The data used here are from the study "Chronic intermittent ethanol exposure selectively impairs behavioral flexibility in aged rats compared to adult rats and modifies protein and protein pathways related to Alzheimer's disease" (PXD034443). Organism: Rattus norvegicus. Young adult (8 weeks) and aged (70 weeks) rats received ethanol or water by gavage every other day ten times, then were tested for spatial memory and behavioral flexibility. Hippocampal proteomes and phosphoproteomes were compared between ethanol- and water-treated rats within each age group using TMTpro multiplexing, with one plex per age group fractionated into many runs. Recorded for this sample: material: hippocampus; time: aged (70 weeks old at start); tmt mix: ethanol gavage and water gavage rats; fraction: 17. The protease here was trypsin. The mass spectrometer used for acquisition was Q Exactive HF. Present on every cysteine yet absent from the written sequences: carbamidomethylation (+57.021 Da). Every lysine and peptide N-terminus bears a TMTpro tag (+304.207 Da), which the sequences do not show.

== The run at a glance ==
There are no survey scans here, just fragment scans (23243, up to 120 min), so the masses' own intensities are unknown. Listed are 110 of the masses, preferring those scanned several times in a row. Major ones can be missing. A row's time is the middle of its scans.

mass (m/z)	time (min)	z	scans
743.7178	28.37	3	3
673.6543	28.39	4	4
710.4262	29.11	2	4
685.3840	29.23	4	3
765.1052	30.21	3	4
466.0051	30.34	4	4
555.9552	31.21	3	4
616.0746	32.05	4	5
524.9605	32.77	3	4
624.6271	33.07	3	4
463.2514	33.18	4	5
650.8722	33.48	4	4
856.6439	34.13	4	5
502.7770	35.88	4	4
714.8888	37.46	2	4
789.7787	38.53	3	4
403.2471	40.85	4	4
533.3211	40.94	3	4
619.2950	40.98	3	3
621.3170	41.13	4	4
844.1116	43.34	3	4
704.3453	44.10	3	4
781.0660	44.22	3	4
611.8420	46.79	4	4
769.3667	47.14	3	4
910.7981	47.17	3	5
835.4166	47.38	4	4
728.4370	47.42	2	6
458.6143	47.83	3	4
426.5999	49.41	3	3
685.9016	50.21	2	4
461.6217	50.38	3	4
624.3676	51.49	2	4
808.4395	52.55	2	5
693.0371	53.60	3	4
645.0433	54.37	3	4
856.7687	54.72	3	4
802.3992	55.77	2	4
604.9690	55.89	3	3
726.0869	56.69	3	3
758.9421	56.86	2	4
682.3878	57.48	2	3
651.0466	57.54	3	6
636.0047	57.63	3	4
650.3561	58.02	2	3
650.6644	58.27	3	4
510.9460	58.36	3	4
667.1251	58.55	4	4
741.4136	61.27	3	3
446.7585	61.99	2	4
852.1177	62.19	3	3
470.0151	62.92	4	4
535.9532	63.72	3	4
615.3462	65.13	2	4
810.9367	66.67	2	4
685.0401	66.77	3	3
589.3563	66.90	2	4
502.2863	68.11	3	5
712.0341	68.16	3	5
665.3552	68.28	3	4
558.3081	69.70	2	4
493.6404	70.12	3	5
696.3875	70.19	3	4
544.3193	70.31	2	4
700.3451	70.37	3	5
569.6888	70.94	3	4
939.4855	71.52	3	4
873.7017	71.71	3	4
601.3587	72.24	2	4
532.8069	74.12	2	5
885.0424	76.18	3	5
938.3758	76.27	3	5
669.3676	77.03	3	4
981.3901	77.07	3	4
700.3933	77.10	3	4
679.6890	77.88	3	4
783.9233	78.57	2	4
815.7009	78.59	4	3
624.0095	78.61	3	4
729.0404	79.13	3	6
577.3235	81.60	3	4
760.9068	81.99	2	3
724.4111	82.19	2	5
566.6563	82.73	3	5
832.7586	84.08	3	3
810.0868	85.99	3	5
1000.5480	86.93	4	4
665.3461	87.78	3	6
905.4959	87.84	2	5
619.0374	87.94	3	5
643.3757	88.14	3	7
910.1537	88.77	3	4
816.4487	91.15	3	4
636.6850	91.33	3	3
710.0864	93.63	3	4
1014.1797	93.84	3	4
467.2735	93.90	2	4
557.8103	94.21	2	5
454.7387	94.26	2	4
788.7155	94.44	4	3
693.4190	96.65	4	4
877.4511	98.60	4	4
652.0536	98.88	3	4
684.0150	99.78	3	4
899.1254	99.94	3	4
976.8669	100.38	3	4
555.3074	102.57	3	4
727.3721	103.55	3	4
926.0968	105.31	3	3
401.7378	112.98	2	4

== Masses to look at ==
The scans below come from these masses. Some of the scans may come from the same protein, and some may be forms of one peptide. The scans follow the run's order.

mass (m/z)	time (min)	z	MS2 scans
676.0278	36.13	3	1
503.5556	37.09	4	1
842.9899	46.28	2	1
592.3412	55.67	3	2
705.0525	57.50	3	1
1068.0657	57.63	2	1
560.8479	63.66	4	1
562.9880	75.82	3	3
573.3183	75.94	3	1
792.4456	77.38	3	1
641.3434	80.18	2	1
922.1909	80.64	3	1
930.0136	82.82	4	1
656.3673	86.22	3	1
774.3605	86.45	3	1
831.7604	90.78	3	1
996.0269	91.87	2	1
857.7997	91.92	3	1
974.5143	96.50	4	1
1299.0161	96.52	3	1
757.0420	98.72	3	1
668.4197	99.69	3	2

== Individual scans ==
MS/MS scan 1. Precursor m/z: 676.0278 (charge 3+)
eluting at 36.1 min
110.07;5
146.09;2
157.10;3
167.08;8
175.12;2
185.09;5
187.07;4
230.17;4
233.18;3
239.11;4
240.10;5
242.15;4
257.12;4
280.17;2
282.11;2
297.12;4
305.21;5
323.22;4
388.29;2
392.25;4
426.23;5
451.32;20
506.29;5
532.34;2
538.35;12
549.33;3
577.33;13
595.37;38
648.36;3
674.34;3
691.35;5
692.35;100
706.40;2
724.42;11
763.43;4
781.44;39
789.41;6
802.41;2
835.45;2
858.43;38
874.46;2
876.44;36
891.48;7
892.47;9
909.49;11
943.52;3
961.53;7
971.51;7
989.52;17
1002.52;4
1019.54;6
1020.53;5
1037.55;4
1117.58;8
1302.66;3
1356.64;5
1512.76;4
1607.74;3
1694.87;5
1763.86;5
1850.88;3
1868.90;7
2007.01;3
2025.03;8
Peak labels: {"y1 +K": 451.32, "y2 +S": 538.35, "y3 +G": 595.37, "y4 +E": 724.42, "y5 +G": 781.44, "y6 +Q": 909.49, "y7 +Q": 1037.55, "b1 +S": 392.25, "b3 +GG": 506.29, "b4 +A": 577.33, "b5 +D": 692.35, "b6 +P": 789.41, "b7 +S": 876.44, "b8 +L": 989.52, "b9 +Q": 1117.58, "b11 +QG": 1302.66, "y4-H2O": 706.40, "y5-H2O": 763.43, "y6-H2O": 891.48, "y6-NH3": 892.47, "y7-H2O": 1019.54, "y7-NH3": 1020.53, "b5-H2O": 674.34, "b7-H2O": 858.43, "b8-H2O": 971.51, "a4": 549.33, "a8": 961.53, "internal PS-CO": 157.10, "internal PS-H2O": 167.08, "internal PS": 185.09, "internal AD": 187.07, "internal LQ": 242.15, "internal QQ": 257.12, "internal PSLQ": 426.23, "cleaved tag": 305.21}
Candidates, best first:
1) SGGADPSLQQGEGSK	0.99
Protein: Signal recognition particle 19 kDa protein (Srp19, A0A8I6AFH8)

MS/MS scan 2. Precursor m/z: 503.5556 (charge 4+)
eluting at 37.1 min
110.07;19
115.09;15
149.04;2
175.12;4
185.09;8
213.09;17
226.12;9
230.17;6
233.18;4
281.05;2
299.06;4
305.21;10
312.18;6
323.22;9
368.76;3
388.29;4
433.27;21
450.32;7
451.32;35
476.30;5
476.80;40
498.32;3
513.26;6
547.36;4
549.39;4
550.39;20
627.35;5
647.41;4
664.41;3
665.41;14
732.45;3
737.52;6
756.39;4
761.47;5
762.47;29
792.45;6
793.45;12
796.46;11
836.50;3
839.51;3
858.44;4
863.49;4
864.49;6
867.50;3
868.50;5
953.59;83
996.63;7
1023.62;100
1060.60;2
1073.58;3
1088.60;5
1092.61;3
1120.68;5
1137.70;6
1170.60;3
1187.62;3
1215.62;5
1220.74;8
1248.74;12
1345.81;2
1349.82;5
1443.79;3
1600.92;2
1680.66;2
Peak labels: {"y1 +K": 451.32, "y2 +V": 550.39, "y3 +D": 665.41, "y4 +P": 762.47, "b1 +K": 737.52, "b3 +TD": 953.59, "y3-H2O": 647.41, "cleaved tag": 305.21}
Candidates, best first:
1) KTDAPQPDVK	0.99
Protein: Calnexin (Canx, P35565)

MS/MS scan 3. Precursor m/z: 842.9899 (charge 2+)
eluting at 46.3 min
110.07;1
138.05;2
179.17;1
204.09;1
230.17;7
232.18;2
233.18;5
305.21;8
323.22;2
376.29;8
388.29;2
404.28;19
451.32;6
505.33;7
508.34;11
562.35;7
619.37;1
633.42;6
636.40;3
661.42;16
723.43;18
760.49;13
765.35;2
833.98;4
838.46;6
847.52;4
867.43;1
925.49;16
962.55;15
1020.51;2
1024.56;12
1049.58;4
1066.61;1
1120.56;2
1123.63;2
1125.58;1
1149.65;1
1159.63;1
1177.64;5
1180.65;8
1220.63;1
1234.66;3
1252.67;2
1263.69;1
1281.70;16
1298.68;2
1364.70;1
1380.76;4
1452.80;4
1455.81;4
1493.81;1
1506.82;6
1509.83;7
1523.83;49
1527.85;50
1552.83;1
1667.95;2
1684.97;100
Peak labels: {"y1 +K": 451.32, "y2 +G": 508.34, "y3 +Q": 636.40, "y4 +S": 723.43, "y5 +D": 838.46, "y6 +S": 925.49, "y7 +V": 1024.56, "y8 +V": 1123.63, "y9 +G": 1180.65, "y10 +T": 1281.70, "b1 +V": 404.28, "b2 +T": 505.33, "b3 +G": 562.35, "b4 +V": 661.42, "b5 +V": 760.49, "b6 +S": 847.52, "b7 +D": 962.55, "b8 +S": 1049.58, "b9 +Q": 1177.64, "b10 +G": 1234.66, "y3-NH3": 619.37, "y10-H2O": 1263.69, "b9-H2O": 1159.63, "a1": 376.29, "a4": 633.42, "a9": 1149.65, "precursor-H2O²⁺": 833.98, "precursor": 1684.97, "cleaved tag": 305.21}
Candidates, best first:
1) VTGVVSDSQGK	0.99
Protein: Oxysterol-binding protein (Osbp2, D3ZHG4)

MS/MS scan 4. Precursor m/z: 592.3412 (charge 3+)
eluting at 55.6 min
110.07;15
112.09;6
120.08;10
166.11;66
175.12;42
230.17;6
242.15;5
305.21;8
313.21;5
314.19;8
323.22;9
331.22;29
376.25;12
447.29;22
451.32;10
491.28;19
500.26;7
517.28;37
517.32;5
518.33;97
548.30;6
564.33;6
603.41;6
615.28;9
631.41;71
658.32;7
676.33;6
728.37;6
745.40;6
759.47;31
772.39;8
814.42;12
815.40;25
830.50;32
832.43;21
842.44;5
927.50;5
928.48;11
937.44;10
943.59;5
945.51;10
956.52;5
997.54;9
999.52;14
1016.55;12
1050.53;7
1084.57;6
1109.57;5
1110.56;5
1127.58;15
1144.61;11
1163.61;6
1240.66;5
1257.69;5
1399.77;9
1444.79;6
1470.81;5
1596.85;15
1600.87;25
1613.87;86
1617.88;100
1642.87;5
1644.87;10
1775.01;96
Peak labels: {"y1 +R": 175.12, "y2 +R": 331.22, "y2²⁺": 166.11, "y4 +AD": 517.28, "y6 +LD": 745.40, "y7 +S": 832.43, "y8 +I": 945.51, "y9 +A": 1016.55, "y10 +Q": 1144.61, "y11 +I": 1257.69, "y13 +AA": 1399.77, "b1 +A": 376.25, "b2 +A": 447.29, "b3 +A": 518.33, "b4 +I": 631.41, "b5 +Q": 759.47, "b6 +A": 830.50, "b7 +I": 943.59, "b12": 1444.79, "y2-H2O": 313.21, "y2-NH3": 314.19, "y4-NH3": 500.26, "y5-NH3": 615.28, "y6-NH3": 728.37, "y7-H2O": 814.42, "y7-NH3": 815.40, "y8-H2O": 927.50, "y8-NH3": 928.48, "y9-NH3": 999.52, "y10-NH3": 1127.58, "y11-NH3": 1240.66, "a4": 603.41, "precursor": 1775.01, "internal IQ": 242.15, "Imm-R-NH3": 112.09, "cleaved tag": 305.21}
Candidates, best first:
1) AAAIQAISLDADRR	0.99
Protein: Semaphorin-7A (Sema7a, A6J4Y5)

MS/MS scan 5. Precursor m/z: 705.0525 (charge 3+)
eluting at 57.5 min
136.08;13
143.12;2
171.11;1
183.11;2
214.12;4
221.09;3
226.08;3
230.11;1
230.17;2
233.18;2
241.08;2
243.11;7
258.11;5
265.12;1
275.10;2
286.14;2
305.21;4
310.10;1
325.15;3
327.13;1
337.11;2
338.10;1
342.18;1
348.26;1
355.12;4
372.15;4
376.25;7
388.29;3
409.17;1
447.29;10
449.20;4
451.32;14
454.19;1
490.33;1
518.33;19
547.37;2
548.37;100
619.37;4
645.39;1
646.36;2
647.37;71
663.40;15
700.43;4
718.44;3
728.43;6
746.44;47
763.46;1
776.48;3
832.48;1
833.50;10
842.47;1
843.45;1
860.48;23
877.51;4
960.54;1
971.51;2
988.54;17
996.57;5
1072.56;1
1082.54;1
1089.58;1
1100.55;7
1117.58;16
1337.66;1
Peak labels: {"y1 +K": 451.32, "y2 +P": 548.37, "y3 +D": 663.40, "y4 +L": 776.48, "y5 +G": 833.50, "y6 +Y": 996.57, "b1 +A": 376.25, "b2 +A": 447.29, "b3 +A": 518.33, "b4 +E": 647.37, "b5 +V": 746.44, "b6 +N": 860.48, "b7 +Q": 988.54, "b8 +E": 1117.58, "b10 +YG": 1337.66, "y3-H2O": 645.39, "b5-H2O": 728.43, "b6-H2O": 842.47, "b6-NH3": 843.45, "b7-NH3": 971.51, "b8-NH3": 1100.55, "a1": 348.26, "a3": 490.33, "a4": 619.37, "a5": 718.44, "a6": 832.48, "a7": 960.54, "a8": 1089.58, "internal GL-CO": 143.12, "internal GL": 171.11, "internal VN": 214.12, "internal YG": 221.09, "internal QE-CO": 230.11, "internal NQ": 243.11, "internal QE": 258.11, "internal GLD": 286.14, "internal VNQ": 342.18, "internal NQE": 372.15, "internal YGLD": 449.20, "Imm-Y": 136.08, "cleaved tag": 305.21}
Candidates, best first:
1) AAAEVNQEYGLDPK	0.99
Protein: Fumarate hydratase, mitochondrial (Fh, P14408)

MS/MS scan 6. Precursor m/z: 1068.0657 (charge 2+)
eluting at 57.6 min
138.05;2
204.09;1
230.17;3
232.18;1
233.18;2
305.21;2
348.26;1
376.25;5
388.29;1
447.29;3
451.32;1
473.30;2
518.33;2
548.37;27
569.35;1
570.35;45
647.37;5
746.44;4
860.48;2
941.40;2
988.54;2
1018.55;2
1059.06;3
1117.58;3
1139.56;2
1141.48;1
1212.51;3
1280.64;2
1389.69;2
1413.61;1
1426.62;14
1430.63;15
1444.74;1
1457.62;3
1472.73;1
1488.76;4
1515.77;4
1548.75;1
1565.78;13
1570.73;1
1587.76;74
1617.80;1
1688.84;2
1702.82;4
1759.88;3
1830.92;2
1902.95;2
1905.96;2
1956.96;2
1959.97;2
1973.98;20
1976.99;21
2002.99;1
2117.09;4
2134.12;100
Compared with scan 5, this peptide measures about 21.98 Da heavier. The peaks in common include that scan's b3, b4, b5, b6, b7, b8, y1 and y2. Shifted by that mass: scan 5's y6 to 1018.55.
Peak labels: {"y1 +K": 451.32, "y2 +P": 548.37, "y6": 1018.55, "y9 +NQE": 1389.69, "y10 +V": 1488.76, "y11 +E": 1617.80, "y12 +A": 1688.84, "y13 +A": 1759.88, "b1 +A": 376.25, "b2 +A": 447.29, "b3 +A": 518.33, "b4 +E": 647.37, "b5 +V": 746.44, "b6 +N": 860.48, "b7 +Q": 988.54, "b8 +E": 1117.58, "b9 +Y": 1280.64, "b12 +GLD[Cation:Na]": 1587.76, "b12-NH3": 1570.73, "a1": 348.26, "precursor-H2O²⁺": 1059.06, "cleaved tag": 305.21}
Candidates, best first:
1) AAAEVNQEYGLDPK with a sodium ion in place of a proton (+21.982 Da) (unlocalised)	0.90
Protein: Fumarate hydratase, mitochondrial (Fh, P14408)

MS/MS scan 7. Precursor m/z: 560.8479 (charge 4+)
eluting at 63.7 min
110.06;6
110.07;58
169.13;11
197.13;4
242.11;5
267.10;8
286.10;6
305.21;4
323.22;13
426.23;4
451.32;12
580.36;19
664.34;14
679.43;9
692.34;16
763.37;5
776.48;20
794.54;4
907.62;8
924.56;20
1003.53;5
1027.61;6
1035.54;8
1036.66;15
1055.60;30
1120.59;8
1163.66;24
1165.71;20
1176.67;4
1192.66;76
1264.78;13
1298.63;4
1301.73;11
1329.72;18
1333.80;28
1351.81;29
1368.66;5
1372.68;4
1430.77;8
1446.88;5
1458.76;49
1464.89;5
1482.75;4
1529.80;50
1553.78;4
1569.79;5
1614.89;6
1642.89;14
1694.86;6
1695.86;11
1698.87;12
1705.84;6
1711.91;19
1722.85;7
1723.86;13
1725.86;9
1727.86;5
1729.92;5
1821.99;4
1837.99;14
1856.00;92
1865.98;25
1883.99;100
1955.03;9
Peak labels: {"y1 +K": 451.32, "y2 +E": 580.36, "y3 +V": 679.43, "y4 +P": 776.48, "b2 +GK": 794.54, "b3 +I": 907.62, "b4 +E": 1036.66, "b5 +E": 1165.71, "b6 +V": 1264.78, "b7 +S": 1351.81, "b8 +L": 1464.89, "b7-H2O": 1333.80, "b8-H2O": 1446.88, "cleaved tag": 305.21}
Candidates, best first:
1) GKIEEVSLPVEK	0.99
Protein: Protein arginine N-methyltransferase 3 (Prmt3, O70467)

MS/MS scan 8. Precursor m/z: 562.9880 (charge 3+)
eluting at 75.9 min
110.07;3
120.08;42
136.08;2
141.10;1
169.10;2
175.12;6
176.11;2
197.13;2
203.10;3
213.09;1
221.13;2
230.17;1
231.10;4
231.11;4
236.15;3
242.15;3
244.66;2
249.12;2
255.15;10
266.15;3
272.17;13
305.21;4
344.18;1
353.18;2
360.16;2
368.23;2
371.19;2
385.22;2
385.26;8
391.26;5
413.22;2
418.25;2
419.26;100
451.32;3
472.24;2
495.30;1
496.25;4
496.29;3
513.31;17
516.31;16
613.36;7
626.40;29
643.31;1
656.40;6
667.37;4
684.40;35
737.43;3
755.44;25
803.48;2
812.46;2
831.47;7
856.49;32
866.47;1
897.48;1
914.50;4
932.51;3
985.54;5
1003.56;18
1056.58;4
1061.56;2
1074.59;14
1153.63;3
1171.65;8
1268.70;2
Peak labels: {"y1 +R": 175.12, "y2 +P": 272.17, "y3 +L": 385.26, "y4 +Q": 513.31, "y5 +L": 626.40, "y6 +E": 755.44, "y7 +T": 856.49, "y8 +F": 1003.56, "y9 +A": 1074.59, "y10 +P": 1171.65, "y11 +P": 1268.70, "b1 +N": 419.26, "b2 +P": 516.31, "b3 +P": 613.36, "b4 +A": 684.40, "b5 +F": 831.47, "b6 +T": 932.51, "b7 +E": 1061.56, "y2-NH3": 255.15, "y3-NH3": 368.23, "y4-H2O": 495.30, "y4-NH3": 496.29, "y6-H2O": 737.43, "y8-H2O": 985.54, "y9-H2O": 1056.58, "y10-H2O": 1153.63, "b4-NH3": 667.37, "b6-H2O": 914.50, "a1": 391.26, "a4": 656.40, "a5": 803.48, "internal PA-CO": 141.10, "internal PA": 169.10, "internal TE-CO": 203.10, "internal TE-H2O": 213.09, "internal FT-CO": 221.13, "internal TE": 231.10, "internal FT-H2O": 231.11, "internal LQ": 242.15, "internal FT": 249.12, "internal PPA": 266.15, "internal TEL": 344.18, "internal ELQ-H2O": 353.18, "internal ELQ": 371.19, "internal PPAF": 413.22, "internal TELQ": 472.24, "internal PPAFTE": 643.31, "Imm-F": 120.08, "cleaved tag": 305.21}
Candidates, best first:
1) NPPAFTELQLPR	0.99
Protein: 2',5'-phosphodiesterase 12 (Pde12, Q6AXQ5)

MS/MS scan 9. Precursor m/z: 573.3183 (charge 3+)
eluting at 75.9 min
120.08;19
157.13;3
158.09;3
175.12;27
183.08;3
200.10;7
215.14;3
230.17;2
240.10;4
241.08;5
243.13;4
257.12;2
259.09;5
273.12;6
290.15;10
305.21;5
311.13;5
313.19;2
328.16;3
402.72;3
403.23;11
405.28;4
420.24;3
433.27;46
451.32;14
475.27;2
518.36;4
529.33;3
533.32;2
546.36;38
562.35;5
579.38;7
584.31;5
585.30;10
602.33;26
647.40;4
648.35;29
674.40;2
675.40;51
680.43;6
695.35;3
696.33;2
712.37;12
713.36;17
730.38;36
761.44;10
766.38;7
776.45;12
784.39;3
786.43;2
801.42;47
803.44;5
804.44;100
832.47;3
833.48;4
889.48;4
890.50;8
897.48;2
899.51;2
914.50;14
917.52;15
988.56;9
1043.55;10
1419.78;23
Peak labels: {"y1 +R": 175.12, "y2 +D": 290.15, "y3 +I": 403.23, "y5 +QA": 602.33, "y6 +Q": 730.38, "y7 +A": 801.42, "y8 +L": 914.50, "y9 +E": 1043.55, "b1 +Q": 433.27, "b2 +L": 546.36, "b3 +E": 675.40, "b4 +E": 804.44, "b5 +L": 917.52, "b6 +A": 988.56, "y1-NH3": 158.09, "y2-NH3": 273.12, "y5-H2O": 584.31, "y5-NH3": 585.30, "y6-H2O": 712.37, "y6-NH3": 713.36, "y7-NH3": 784.39, "y8-NH3": 897.48, "b2-NH3": 529.33, "b4-H2O": 786.43, "b5-H2O": 899.51, "a1": 405.28, "a2": 518.36, "a3": 647.40, "a4": 776.45, "internal AQ": 200.10, "internal LE-CO": 215.14, "internal EE-H2O": 241.08, "internal LE": 243.13, "internal QQ": 257.12, "internal EE": 259.09, "internal LAQ": 313.19, "internal AQQ": 328.16, "cleaved tag": 305.21}
Candidates, best first:
1) QLEELAQQAIDR	0.99
Protein: Glutathione synthetase (Gss, P46413)

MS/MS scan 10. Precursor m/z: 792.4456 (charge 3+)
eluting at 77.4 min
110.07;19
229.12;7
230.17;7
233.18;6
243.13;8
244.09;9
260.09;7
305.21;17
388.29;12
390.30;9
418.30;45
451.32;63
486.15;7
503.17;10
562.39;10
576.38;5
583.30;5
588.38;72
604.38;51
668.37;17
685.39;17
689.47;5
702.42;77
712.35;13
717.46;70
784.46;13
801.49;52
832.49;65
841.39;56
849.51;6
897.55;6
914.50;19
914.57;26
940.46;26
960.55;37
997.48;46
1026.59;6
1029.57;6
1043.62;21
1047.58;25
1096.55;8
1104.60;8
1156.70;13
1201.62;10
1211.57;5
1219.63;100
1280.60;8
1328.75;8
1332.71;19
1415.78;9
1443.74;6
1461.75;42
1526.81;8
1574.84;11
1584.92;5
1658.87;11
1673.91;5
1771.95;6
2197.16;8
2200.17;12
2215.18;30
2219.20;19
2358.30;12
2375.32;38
Peak labels: {"y1 +K": 451.32, "y2 +H": 588.38, "y3 +N": 702.42, "y4 +V": 801.49, "y5 +I": 914.57, "y6 +E": 1043.62, "y7 +I": 1156.70, "y9 +GD": 1328.75, "y10 +S": 1415.78, "y12 +DQ": 1658.87, "y13 +I": 1771.95, "b1 +L": 418.30, "b2 +W": 604.38, "b3 +I": 717.46, "b4 +D": 832.49, "b5 +Q": 960.55, "b6 +S": 1047.58, "b7 +G": 1104.60, "b8 +D": 1219.63, "b9 +I": 1332.71, "b10 +E": 1461.75, "b11 +I": 1574.84, "b12 +V": 1673.91, "y3-NH3": 685.39, "y4-NH3": 784.46, "y5-NH3": 897.55, "y6-NH3": 1026.59, "y11-NH3": 1526.81, "b6-H2O": 1029.57, "b8-H2O": 1201.62, "b10-H2O": 1443.74, "a1": 390.30, "a2": 576.38, "a3": 689.47, "precursor": 2375.32, "internal ID": 229.12, "internal IE": 243.13, "internal DQ": 244.09, "internal SGD": 260.09, "Imm-H": 110.07, "cleaved tag": 305.21}
Candidates, best first:
1) LWIDQSGDIEIVNHK	0.99
Protein: Oxysterol-binding protein (Osbp2, D3ZHG4)

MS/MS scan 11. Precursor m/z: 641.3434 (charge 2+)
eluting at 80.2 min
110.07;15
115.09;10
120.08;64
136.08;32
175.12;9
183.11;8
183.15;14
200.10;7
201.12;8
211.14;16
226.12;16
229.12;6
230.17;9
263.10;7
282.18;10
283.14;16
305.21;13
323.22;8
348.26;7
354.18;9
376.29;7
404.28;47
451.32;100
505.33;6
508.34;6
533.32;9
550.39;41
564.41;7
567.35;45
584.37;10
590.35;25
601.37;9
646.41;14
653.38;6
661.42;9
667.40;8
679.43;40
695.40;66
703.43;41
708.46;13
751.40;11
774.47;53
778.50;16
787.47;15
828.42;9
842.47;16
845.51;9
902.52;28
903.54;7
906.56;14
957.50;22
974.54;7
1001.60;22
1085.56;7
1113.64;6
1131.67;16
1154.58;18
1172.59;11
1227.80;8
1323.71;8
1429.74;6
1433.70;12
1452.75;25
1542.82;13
Peak labels: none made
Candidates, best first: none found
Part of the spectrum fits: DLLQAEQLGSLK [z=3] - y1 451.32, b2 533.32, y2 564.41, b3 646.41, y4 708.46, b4 774.47, b5 845.51, b6 974.54

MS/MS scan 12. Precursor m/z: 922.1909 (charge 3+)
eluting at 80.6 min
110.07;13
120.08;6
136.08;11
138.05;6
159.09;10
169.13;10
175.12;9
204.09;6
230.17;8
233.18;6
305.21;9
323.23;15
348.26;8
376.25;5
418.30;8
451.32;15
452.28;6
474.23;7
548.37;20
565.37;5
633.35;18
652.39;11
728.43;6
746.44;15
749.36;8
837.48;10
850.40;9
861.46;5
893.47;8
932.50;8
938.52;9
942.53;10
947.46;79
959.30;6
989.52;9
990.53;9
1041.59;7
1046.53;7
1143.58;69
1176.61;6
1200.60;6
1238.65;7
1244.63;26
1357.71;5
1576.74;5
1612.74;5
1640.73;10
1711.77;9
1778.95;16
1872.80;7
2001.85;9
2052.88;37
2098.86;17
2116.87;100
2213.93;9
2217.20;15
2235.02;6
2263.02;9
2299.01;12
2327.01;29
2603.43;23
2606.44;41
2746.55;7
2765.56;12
Peak labels: {"y1 +K": 451.32, "y2 +P": 548.37, "b1 +F": 452.28, "b2 +I": 565.37, "b3 +Y": 728.43, "b5 +VD": 942.53, "b6 +V": 1041.59, "b13": 2217.20, "Imm-F": 120.08, "Imm-Y": 136.08, "cleaved tag": 305.21}
Candidates, best first:
1) FIYVDVLNEEEEKPK	0.90
Protein: SAM and SH3 domain containing 1 (Sash1, A0A8I6GLI1)

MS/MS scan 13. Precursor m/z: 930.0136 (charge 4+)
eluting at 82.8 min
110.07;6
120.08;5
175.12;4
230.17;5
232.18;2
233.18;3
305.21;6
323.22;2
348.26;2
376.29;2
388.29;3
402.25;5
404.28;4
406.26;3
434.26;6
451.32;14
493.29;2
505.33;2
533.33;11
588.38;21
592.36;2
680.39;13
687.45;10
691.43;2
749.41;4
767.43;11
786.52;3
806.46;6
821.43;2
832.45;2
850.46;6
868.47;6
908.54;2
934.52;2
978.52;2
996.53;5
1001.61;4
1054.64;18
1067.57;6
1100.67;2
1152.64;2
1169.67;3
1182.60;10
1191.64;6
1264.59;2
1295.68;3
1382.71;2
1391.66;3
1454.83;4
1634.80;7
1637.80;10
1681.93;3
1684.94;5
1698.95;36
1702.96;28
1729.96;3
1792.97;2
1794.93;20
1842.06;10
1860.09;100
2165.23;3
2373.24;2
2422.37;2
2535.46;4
Peak labels: {"y1 +K": 451.32, "y2 +H": 588.38, "y3 +V": 687.45, "y4 +V": 786.52, "y6 +SQ": 1001.61, "y7 +V": 1100.67, "y14": 2165.23, "y17 +SGI": 2422.37, "y18 +L": 2535.46, "b1 +E": 434.26, "b2 +V": 533.33, "b3 +F": 680.39, "b4 +S": 767.43, "b5 +T": 868.47, "b6 +Q": 996.53, "b7 +A": 1067.57, "b8 +D": 1182.60, "b9 +L": 1295.68, "b10 +S": 1382.71, "b17": 2373.24, "b4-H2O": 749.41, "b5-H2O": 850.46, "b6-H2O": 978.52, "a1": 406.26, "a2": 505.33, "Imm-H": 110.07, "Imm-F": 120.08, "cleaved tag": 305.21}
Candidates, best first:
1) EVFSTQADLSGITGDKDLMVSQVVHK	0.99
Protein: Serine protease inhibitor A3N (Serpina3n, P09006)

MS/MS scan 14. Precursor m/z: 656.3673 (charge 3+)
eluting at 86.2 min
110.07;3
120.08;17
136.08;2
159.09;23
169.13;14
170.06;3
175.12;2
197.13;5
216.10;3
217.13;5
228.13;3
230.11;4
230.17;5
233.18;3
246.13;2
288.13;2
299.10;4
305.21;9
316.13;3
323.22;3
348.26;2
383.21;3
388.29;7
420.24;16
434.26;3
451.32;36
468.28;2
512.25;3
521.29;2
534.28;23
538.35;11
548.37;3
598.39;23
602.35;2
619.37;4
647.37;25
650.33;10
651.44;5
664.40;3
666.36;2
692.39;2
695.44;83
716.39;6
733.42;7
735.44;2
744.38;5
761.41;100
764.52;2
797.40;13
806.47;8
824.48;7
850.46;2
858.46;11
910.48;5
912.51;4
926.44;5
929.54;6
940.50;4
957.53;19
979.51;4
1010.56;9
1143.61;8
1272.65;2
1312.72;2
Peak labels: {"y1 +K": 451.32, "y2 +F": 598.39, "y3 +P": 695.44, "y4 +E": 824.48, "y5 +W": 1010.56, "b1 +N[Deamidated]": 420.24, "b2 +N": 534.28, "b3 +L": 647.37, "b4 +N": 761.41, "b5 +P": 858.46, "b6 +V": 957.53, "b7 +W": 1143.61, "b8 +E": 1272.65, "y4-H2O": 806.47, "b4-NH3": 744.38, "b6-NH3": 940.50, "a3": 619.37, "a4": 733.42, "a6": 929.54, "internal PV-CO": 169.13, "internal PV": 197.13, "internal NL": 228.13, "internal WE-CO": 288.13, "internal WE": 316.13, "internal PVW": 383.21, "internal PVWE": 512.25, "Imm-F": 120.08, "Imm-W": 159.09, "cleaved tag": 305.21}
Candidates, best first:
1) N[Deamidated]NLNPVWEPFK	0.98
Protein: Copine-7 (Cpne7, H1UBN0)

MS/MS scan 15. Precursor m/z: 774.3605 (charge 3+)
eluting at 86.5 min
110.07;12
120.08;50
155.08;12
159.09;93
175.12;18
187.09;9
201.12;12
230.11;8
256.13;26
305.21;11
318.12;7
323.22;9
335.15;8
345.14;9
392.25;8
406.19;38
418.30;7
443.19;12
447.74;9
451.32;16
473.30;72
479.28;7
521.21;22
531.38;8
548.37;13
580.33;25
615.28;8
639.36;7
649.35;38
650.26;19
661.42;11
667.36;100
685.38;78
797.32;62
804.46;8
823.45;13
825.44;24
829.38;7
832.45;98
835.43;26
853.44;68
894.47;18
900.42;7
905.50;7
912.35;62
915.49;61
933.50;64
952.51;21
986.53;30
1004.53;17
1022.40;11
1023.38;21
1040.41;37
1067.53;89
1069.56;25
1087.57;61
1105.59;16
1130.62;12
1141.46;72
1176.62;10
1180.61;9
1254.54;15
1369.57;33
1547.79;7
Peak labels: {"y1 +R": 175.12, "y2 +C": 335.15, "y3 +A": 406.19, "y4 +D": 521.21, "y5 +E": 650.26, "y6 +F": 797.32, "y7 +D": 912.35, "y8 +Q": 1040.41, "y9 +T": 1141.46, "y10 +I": 1254.54, "y11 +D": 1369.57, "b1 +S": 392.25, "b2 +S": 479.28, "b3 +T": 580.33, "b4 +S": 667.36, "b5 +W": 853.44, "b6 +V": 952.51, "b7 +D": 1067.53, "b8 +I": 1180.61, "y2-NH3": 318.12, "y8-H2O": 1022.40, "y8-NH3": 1023.38, "b4-H2O": 649.35, "b5-H2O": 835.43, "a4": 639.36, "a5": 825.44, "internal TQ": 230.11, "internal TQD": 345.14, "Imm-F": 120.08, "Imm-W": 159.09, "cleaved tag": 305.21}
Candidates, best first:
1) SSTSWVDITQDFEDACR	0.99
Protein: N-alpha-acetyltransferase 35, NatC auxiliary subunit (Naa35, Q6DKG0)

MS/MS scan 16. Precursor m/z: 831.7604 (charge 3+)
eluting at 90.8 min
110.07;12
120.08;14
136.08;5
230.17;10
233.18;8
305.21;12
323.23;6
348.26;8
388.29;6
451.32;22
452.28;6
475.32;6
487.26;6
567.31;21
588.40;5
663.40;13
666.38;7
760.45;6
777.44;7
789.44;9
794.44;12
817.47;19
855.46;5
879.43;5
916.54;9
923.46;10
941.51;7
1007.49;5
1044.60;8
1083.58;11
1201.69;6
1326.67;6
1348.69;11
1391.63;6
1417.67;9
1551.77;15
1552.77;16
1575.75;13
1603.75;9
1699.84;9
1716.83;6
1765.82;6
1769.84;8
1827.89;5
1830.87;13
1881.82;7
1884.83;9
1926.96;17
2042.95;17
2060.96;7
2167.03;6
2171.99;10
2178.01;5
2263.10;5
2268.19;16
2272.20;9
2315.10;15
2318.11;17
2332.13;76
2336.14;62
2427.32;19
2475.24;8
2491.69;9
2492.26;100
Peak labels: {"y1 +K": 451.32, "y3 +PD": 663.40, "y4 +N": 777.44, "y10": 1552.77, "y11 +F": 1699.84, "y12 +Q": 1827.89, "y13 +V": 1926.96, "b1 +F": 452.28, "b2 +D": 567.31, "b3 +V": 666.38, "b4 +Q": 794.44, "b5 +F": 941.51, "b9": 1417.67, "b10 +W": 1603.75, "b11 +I": 1716.83, "b12 +N": 1830.87, "b14 +PD": 2042.95, "a10": 1575.75, "Imm-F": 120.08, "cleaved tag": 305.21}
Candidates, best first:
1) FDVQFPENNWINPDK plus a sodium ion in place of a proton (+21.982 Da), site not determined	0.90
Protein: DnaJ homolog subfamily A member 2 (Dnaja2, O35824)

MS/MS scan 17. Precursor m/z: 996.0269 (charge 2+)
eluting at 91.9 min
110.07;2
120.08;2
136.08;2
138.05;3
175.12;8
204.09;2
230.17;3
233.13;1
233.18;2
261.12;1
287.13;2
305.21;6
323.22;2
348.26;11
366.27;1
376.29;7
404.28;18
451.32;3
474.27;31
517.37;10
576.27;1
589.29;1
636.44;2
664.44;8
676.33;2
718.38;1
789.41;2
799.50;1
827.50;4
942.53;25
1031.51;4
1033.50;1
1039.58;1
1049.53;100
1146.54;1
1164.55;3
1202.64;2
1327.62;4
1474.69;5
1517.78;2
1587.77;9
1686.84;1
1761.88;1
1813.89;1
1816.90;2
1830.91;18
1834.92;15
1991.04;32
Peak labels: {"y1 +R": 175.12, "y4 +GIE": 474.27, "y5 +D": 589.29, "y6 +S": 676.33, "y7 +L": 789.41, "y9 +PY": 1049.53, "y10 +D": 1164.55, "y11 +Y": 1327.62, "y12 +F": 1474.69, "y13 +L": 1587.77, "b1 +V": 404.28, "b2 +L": 517.37, "b3 +F": 664.44, "b4 +Y": 827.50, "b5 +D": 942.53, "b6 +P": 1039.58, "b7 +Y": 1202.64, "b10 +LSD": 1517.78, "y2-NH3": 287.13, "y9-H2O": 1031.51, "y10-H2O": 1146.54, "a1": 376.29, "a3": 636.44, "a4": 799.50, "precursor": 1991.04, "internal PY-CO": 233.13, "internal PY": 261.12, "internal PYLSD": 576.27, "Imm-F": 120.08, "Imm-Y": 136.08, "cleaved tag": 305.21}
Candidates, best first:
1) VLFYDPYLSDGIER	0.99
Protein: C-terminal-binding protein 1 (Ctbp1, Q9Z2F5)

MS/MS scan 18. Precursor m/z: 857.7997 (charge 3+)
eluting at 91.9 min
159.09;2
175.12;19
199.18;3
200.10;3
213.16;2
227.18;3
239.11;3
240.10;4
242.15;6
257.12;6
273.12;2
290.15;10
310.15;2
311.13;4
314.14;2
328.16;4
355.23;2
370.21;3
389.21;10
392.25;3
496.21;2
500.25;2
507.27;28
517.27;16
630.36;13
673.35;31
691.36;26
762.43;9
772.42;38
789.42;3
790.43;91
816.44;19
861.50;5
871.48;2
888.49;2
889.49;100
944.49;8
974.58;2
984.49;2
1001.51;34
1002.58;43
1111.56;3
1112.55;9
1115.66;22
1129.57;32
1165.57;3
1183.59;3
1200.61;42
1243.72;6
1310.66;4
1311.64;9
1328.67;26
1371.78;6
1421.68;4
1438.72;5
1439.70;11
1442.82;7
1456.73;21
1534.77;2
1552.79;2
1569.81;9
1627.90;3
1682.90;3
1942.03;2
Peak labels: {"y1 +R": 175.12, "y2 +D": 290.15, "y3 +V": 389.21, "y4 +Q": 517.27, "y5 +L": 630.36, "y6 +W": 816.44, "y7 +Q": 944.49, "y8 +G": 1001.51, "y9 +Q": 1129.57, "y10 +A": 1200.61, "y11 +Q": 1328.67, "y12 +Q": 1456.73, "y13 +L": 1569.81, "y14 +L": 1682.90, "b1 +S": 392.25, "b2 +D": 507.27, "b4 +PS": 691.36, "b5 +V": 790.43, "b6 +V": 889.49, "b7 +L": 1002.58, "b8 +L": 1115.66, "b9 +Q": 1243.72, "b10 +Q": 1371.78, "b11 +A": 1442.82, "b13 +QG": 1627.90, "b15 +QW": 1942.03, "y2-NH3": 273.12, "y4-NH3": 500.25, "y8-NH3": 984.49, "y9-H2O": 1111.56, "y9-NH3": 1112.55, "y10-NH3": 1183.59, "y11-H2O": 1310.66, "y11-NH3": 1311.64, "y12-H2O": 1438.72, "y12-NH3": 1439.70, "y13-NH3": 1552.79, "b4-H2O": 673.35, "b5-H2O": 772.42, "b6-H2O": 871.48, "a5": 762.43, "a6": 861.50, "a7": 974.58, "internal LL-CO": 199.18, "internal QA": 200.10, "internal VL": 213.16, "internal LL": 227.18, "internal LQ": 242.15, "internal QQ": 257.12, "internal QGQ": 314.14, "internal QQA": 328.16, "internal LLQ": 355.23, "internal LQQ": 370.21, "Imm-W": 159.09}
Candidates, best first:
1) SDPSVVLLQQAQGQWLQVDR	0.99
Protein: Copine-7 (Cpne7, H1UBN0)

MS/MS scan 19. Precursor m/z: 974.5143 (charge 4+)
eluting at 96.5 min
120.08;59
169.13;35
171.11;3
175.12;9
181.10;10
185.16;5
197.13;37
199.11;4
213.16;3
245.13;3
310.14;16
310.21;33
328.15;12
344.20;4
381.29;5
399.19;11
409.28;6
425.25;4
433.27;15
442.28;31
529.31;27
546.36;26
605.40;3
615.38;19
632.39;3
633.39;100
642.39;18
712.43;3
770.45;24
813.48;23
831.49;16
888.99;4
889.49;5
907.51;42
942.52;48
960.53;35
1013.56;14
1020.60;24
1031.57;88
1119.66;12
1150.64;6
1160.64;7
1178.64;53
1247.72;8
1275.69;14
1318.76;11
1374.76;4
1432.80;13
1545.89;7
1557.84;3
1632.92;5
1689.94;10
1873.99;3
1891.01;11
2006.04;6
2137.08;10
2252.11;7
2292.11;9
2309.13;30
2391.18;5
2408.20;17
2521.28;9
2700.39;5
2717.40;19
Peak labels: {"y1 +R": 175.12, "y4 +PGL": 442.28, "y5 +S": 529.31, "y6 +L": 642.39, "y7 +Q": 770.45, "y8 +H": 907.51, "y9 +I": 1020.60, "y10 +V": 1119.66, "y11 +Q": 1247.72, "y12 +A": 1318.76, "y13 +N": 1432.80, "y14 +L": 1545.89, "y15 +S": 1632.92, "y16 +G": 1689.94, "y17²⁺ +S": 888.99, "y18 +N": 1891.01, "y19 +D": 2006.04, "y20 +M": 2137.08, "y21 +D": 2252.11, "y22 +G": 2309.13, "y23 +V": 2408.20, "y24 +L": 2521.28, "y26 +PV": 2717.40, "b1 +Q": 433.27, "b2 +L": 546.36, "b3 +S": 633.39, "b5 +PT": 831.49, "b6 +E": 960.53, "b7 +A": 1031.57, "b8 +F": 1178.64, "b9 +P": 1275.69, "b10 +V": 1374.76, "y4-NH3": 425.25, "y18-NH3": 1873.99, "y22-NH3": 2292.11, "y23-NH3": 2391.18, "y26-NH3": 2700.39, "b3-H2O": 615.38, "b4-H2O": 712.43, "b5-H2O": 813.48, "b6-H2O": 942.52, "b7-H2O": 1013.56, "a3": 605.40, "a8": 1150.64, "internal PV-CO": 169.13, "internal GL": 171.11, "internal PT-H2O": 181.10, "internal VL-CO": 185.16, "internal PV": 197.13, "internal PT": 199.11, "internal VL": 213.16, "internal FP": 245.13, "internal PTE-H2O": 310.14, "internal PVL": 310.21, "internal PTE": 328.15, "internal FPV": 344.20, "internal PTEA": 399.19, "internal PVLV": 409.28, "Imm-F": 120.08, "y17²⁺ iso1": 889.49}
Candidates, best first:
1) QLSPTEAFPVLVGDMDNSGSLNAQVIHQLSPGLR	0.99
Protein: Translocase of outer mitochondrial membrane 40 (Tomm40, A0ABK0LG66)

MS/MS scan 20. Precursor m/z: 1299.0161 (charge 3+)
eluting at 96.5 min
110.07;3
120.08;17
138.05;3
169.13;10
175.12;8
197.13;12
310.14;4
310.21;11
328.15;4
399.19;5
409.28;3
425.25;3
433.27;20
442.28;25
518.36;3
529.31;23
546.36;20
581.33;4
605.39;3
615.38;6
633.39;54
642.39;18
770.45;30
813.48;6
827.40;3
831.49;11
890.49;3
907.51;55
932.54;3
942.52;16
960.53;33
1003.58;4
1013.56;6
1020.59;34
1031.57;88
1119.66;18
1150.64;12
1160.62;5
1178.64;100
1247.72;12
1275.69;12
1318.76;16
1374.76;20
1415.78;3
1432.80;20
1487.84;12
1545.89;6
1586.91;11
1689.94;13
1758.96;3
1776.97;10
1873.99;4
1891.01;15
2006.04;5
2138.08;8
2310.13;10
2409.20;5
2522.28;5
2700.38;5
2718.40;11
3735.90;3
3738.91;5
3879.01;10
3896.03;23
Same neutral mass as scan 19, in a different charge state and at about the same time. Shared peaks include scan 19's y10, y11, y12, y13, y14, y16, y18 and y19.
Peak labels: {"y1 +R": 175.12, "y4 +PGL": 442.28, "y5 +S": 529.31, "y6 +L": 642.39, "y7 +Q": 770.45, "y8 +H": 907.51, "y9 +I": 1020.59, "y10 +V": 1119.66, "y11 +Q": 1247.72, "y12 +A": 1318.76, "y13 +N": 1432.80, "y14 +L": 1545.89, "y16 +GS": 1689.94, "y17 +S": 1776.97, "y18 +N": 1891.01, "y19 +D": 2006.04, "b1 +Q": 433.27, "b2 +L": 546.36, "b3 +S": 633.39, "b5 +PT": 831.49, "b6 +E": 960.53, "b7 +A": 1031.57, "b8 +F": 1178.64, "b9 +P": 1275.69, "b10 +V": 1374.76, "b11 +L": 1487.84, "b12 +V": 1586.91, "b14 +GD": 1758.96, "y4-NH3": 425.25, "y8-NH3": 890.49, "y9-NH3": 1003.58, "y13-NH3": 1415.78, "y18-NH3": 1873.99, "y26-NH3": 2700.38, "b3-H2O": 615.38, "b5-H2O": 813.48, "b6-H2O": 942.52, "b7-H2O": 1013.56, "b8-H2O": 1160.62, "a2": 518.36, "a3": 605.39, "a6": 932.54, "a8": 1150.64, "internal PV-CO": 169.13, "internal PV": 197.13, "internal PTE-H2O": 310.14, "internal PVL": 310.21, "internal PTE": 328.15, "internal PTEA": 399.19, "internal PVLV": 409.28, "internal PVLVGD": 581.33, "Imm-H": 110.07, "Imm-F": 120.08}
Candidates, best first:
1) QLSPTEAFPVLVGDMDNSGSLNAQVIHQLSPGLR	0.99
Protein: Translocase of outer mitochondrial membrane 40 (Tomm40, A0ABK0LG66)

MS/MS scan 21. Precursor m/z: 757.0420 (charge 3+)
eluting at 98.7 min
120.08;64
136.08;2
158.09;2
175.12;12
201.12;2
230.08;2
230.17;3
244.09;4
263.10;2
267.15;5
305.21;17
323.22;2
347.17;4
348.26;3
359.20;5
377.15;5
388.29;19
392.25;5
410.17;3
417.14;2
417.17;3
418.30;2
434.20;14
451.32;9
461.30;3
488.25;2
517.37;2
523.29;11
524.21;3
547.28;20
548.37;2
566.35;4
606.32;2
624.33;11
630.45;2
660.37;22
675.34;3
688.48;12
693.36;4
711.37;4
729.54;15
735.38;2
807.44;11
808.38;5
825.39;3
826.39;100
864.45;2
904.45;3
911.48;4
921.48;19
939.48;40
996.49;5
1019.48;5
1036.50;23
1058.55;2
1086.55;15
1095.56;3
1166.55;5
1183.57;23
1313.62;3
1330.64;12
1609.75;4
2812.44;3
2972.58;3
Peak labels: {"y1 +R": 175.12, "y3 +GD": 347.17, "y4 +S": 434.20, "y5 +I": 547.28, "y6 +I": 660.37, "y7 +F": 807.44, "y8 +N": 921.48, "y9 +D": 1036.50, "y10 +F": 1183.57, "y11 +F": 1330.64, "b1 +S": 392.25, "b2 +M": 523.29, "b3 +T": 624.33, "b4 +S": 711.37, "b5 +D": 826.39, "b6 +I": 939.48, "b7 +F": 1086.55, "b11": 1609.75, "y1-NH3": 158.09, "y4-NH3": 417.17, "y8-NH3": 904.45, "y9-NH3": 1019.48, "y10-NH3": 1166.55, "y11-NH3": 1313.62, "b3-H2O": 606.32, "b4-H2O": 693.36, "b5-H2O": 808.38, "a6": 911.48, "a7": 1058.55, "internal IS": 201.12, "internal DN": 230.08, "internal FD": 263.10, "internal FDN": 377.15, "internal FFD": 410.17, "internal FFDN": 524.21, "Imm-F": 120.08, "cleaved tag": 305.21}
Candidates, best first:
1) SMTSDIFFDNFIISGDR	0.99
Protein: Calnexin (Canx, P35565)

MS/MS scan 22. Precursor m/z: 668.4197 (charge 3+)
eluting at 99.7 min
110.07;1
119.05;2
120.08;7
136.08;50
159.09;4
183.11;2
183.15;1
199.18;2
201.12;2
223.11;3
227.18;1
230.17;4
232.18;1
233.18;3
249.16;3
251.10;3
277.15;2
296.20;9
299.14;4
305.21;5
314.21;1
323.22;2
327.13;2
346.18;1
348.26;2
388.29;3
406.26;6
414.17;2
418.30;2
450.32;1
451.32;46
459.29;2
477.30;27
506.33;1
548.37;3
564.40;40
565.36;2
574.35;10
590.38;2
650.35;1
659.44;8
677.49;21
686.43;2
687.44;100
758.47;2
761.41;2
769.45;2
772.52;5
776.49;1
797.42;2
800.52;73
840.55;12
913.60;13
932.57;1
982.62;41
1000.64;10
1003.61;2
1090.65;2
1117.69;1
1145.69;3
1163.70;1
Peak labels: {"y1 +K": 451.32, "y2 +I": 564.40, "y3 +L": 677.49, "y4 +Y": 840.55, "y5 +Y": 1003.61, "y6 +S": 1090.65, "b1 +T": 406.26, "b2 +A": 477.30, "b3 +P": 574.35, "b4 +L": 687.44, "b5 +L": 800.52, "b6 +L": 913.60, "b7 +S": 1000.64, "b8 +Y": 1163.70, "b2-H2O": 459.29, "b7-H2O": 982.62, "b8-H2O": 1145.69, "a4": 659.44, "a5": 772.52, "internal LS-H2O": 183.11, "internal LL-CO": 199.18, "internal LS": 201.12, "internal SY-CO": 223.11, "internal LL": 227.18, "internal YL-CO": 249.16, "internal SY": 251.10, "internal YL": 277.15, "internal LLS-H2O": 296.20, "internal YY-CO": 299.14, "internal LLS": 314.21, "internal YY": 327.13, "internal SYY": 414.17, "Imm-Y": 136.08, "cleaved tag": 305.21}
Candidates, best first:
1) TAPLLLSYYLIK	0.99
Protein: Nucleoporin 160 (Nup160, D3ZBL6)

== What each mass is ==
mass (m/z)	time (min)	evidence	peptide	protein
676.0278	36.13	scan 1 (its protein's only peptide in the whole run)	SGGADPSLQQGEGSK	Srp19 (rests on one peptide)
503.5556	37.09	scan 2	KTDAPQPDVK	Canx
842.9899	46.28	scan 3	VTGVVSDSQGK	Osbp2
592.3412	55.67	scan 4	AAAIQAISLDADRR	Sema7a
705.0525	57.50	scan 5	AAAEVNQEYGLDPK	Fh
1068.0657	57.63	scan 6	AAAEVNQEYGLDPK plus a sodium ion in place of a proton (+21.982 Da), site not determined	Fh
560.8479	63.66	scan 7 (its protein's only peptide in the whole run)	GKIEEVSLPVEK	Prmt3 (rests on one peptide)
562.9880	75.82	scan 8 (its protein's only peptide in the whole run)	NPPAFTELQLPR	Pde12 (rests on one peptide)
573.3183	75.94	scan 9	QLEELAQQAIDR	Gss
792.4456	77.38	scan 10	LWIDQSGDIEIVNHK	Osbp2
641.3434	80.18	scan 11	unassigned	-
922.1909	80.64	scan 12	FIYVDVLNEEEEKPK	Sash1
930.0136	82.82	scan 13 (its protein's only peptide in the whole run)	EVFSTQADLSGITGDKDLMVSQVVHK	Serpina3n (rests on one peptide)
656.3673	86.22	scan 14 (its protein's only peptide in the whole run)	N[Deamidated]NLNPVWEPFK	Cpne7 (rests on one peptide)
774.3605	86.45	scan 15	SSTSWVDITQDFEDACR	Naa35
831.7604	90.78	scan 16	FDVQFPENNWINPDK plus a sodium ion in place of a proton (+21.982 Da), site not determined	Dnaja2
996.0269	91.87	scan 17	VLFYDPYLSDGIER	Ctbp1
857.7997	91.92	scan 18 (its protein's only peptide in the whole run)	SDPSVVLLQQAQGQWLQVDR	Cpne7 (rests on one peptide)
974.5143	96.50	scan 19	QLSPTEAFPVLVGDMDNSGSLNAQVIHQLSPGLR	Tomm40
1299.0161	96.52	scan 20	QLSPTEAFPVLVGDMDNSGSLNAQVIHQLSPGLR	Tomm40
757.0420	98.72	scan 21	SMTSDIFFDNFIISGDR	Canx
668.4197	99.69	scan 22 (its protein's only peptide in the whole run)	TAPLLLSYYLIK	Nup160 (rests on one peptide)

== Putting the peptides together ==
- Scans 2 and 21: 2 peptides of Calnexin (Canx, P35565). These scans cover residues 429-445 and 517-526 of its 591 residues.
- Scans 3 and 10: 2 peptides of Oxysterol-binding protein (Osbp2, D3ZHG4). These scans cover residues 730-744 and 767-777 of its 947 residues.
- Scans 14 and 18: 2 peptides of Copine-7 (Cpne7, H1UBN0). These scans cover residues 40-59 and 199-209 of its 556 residues.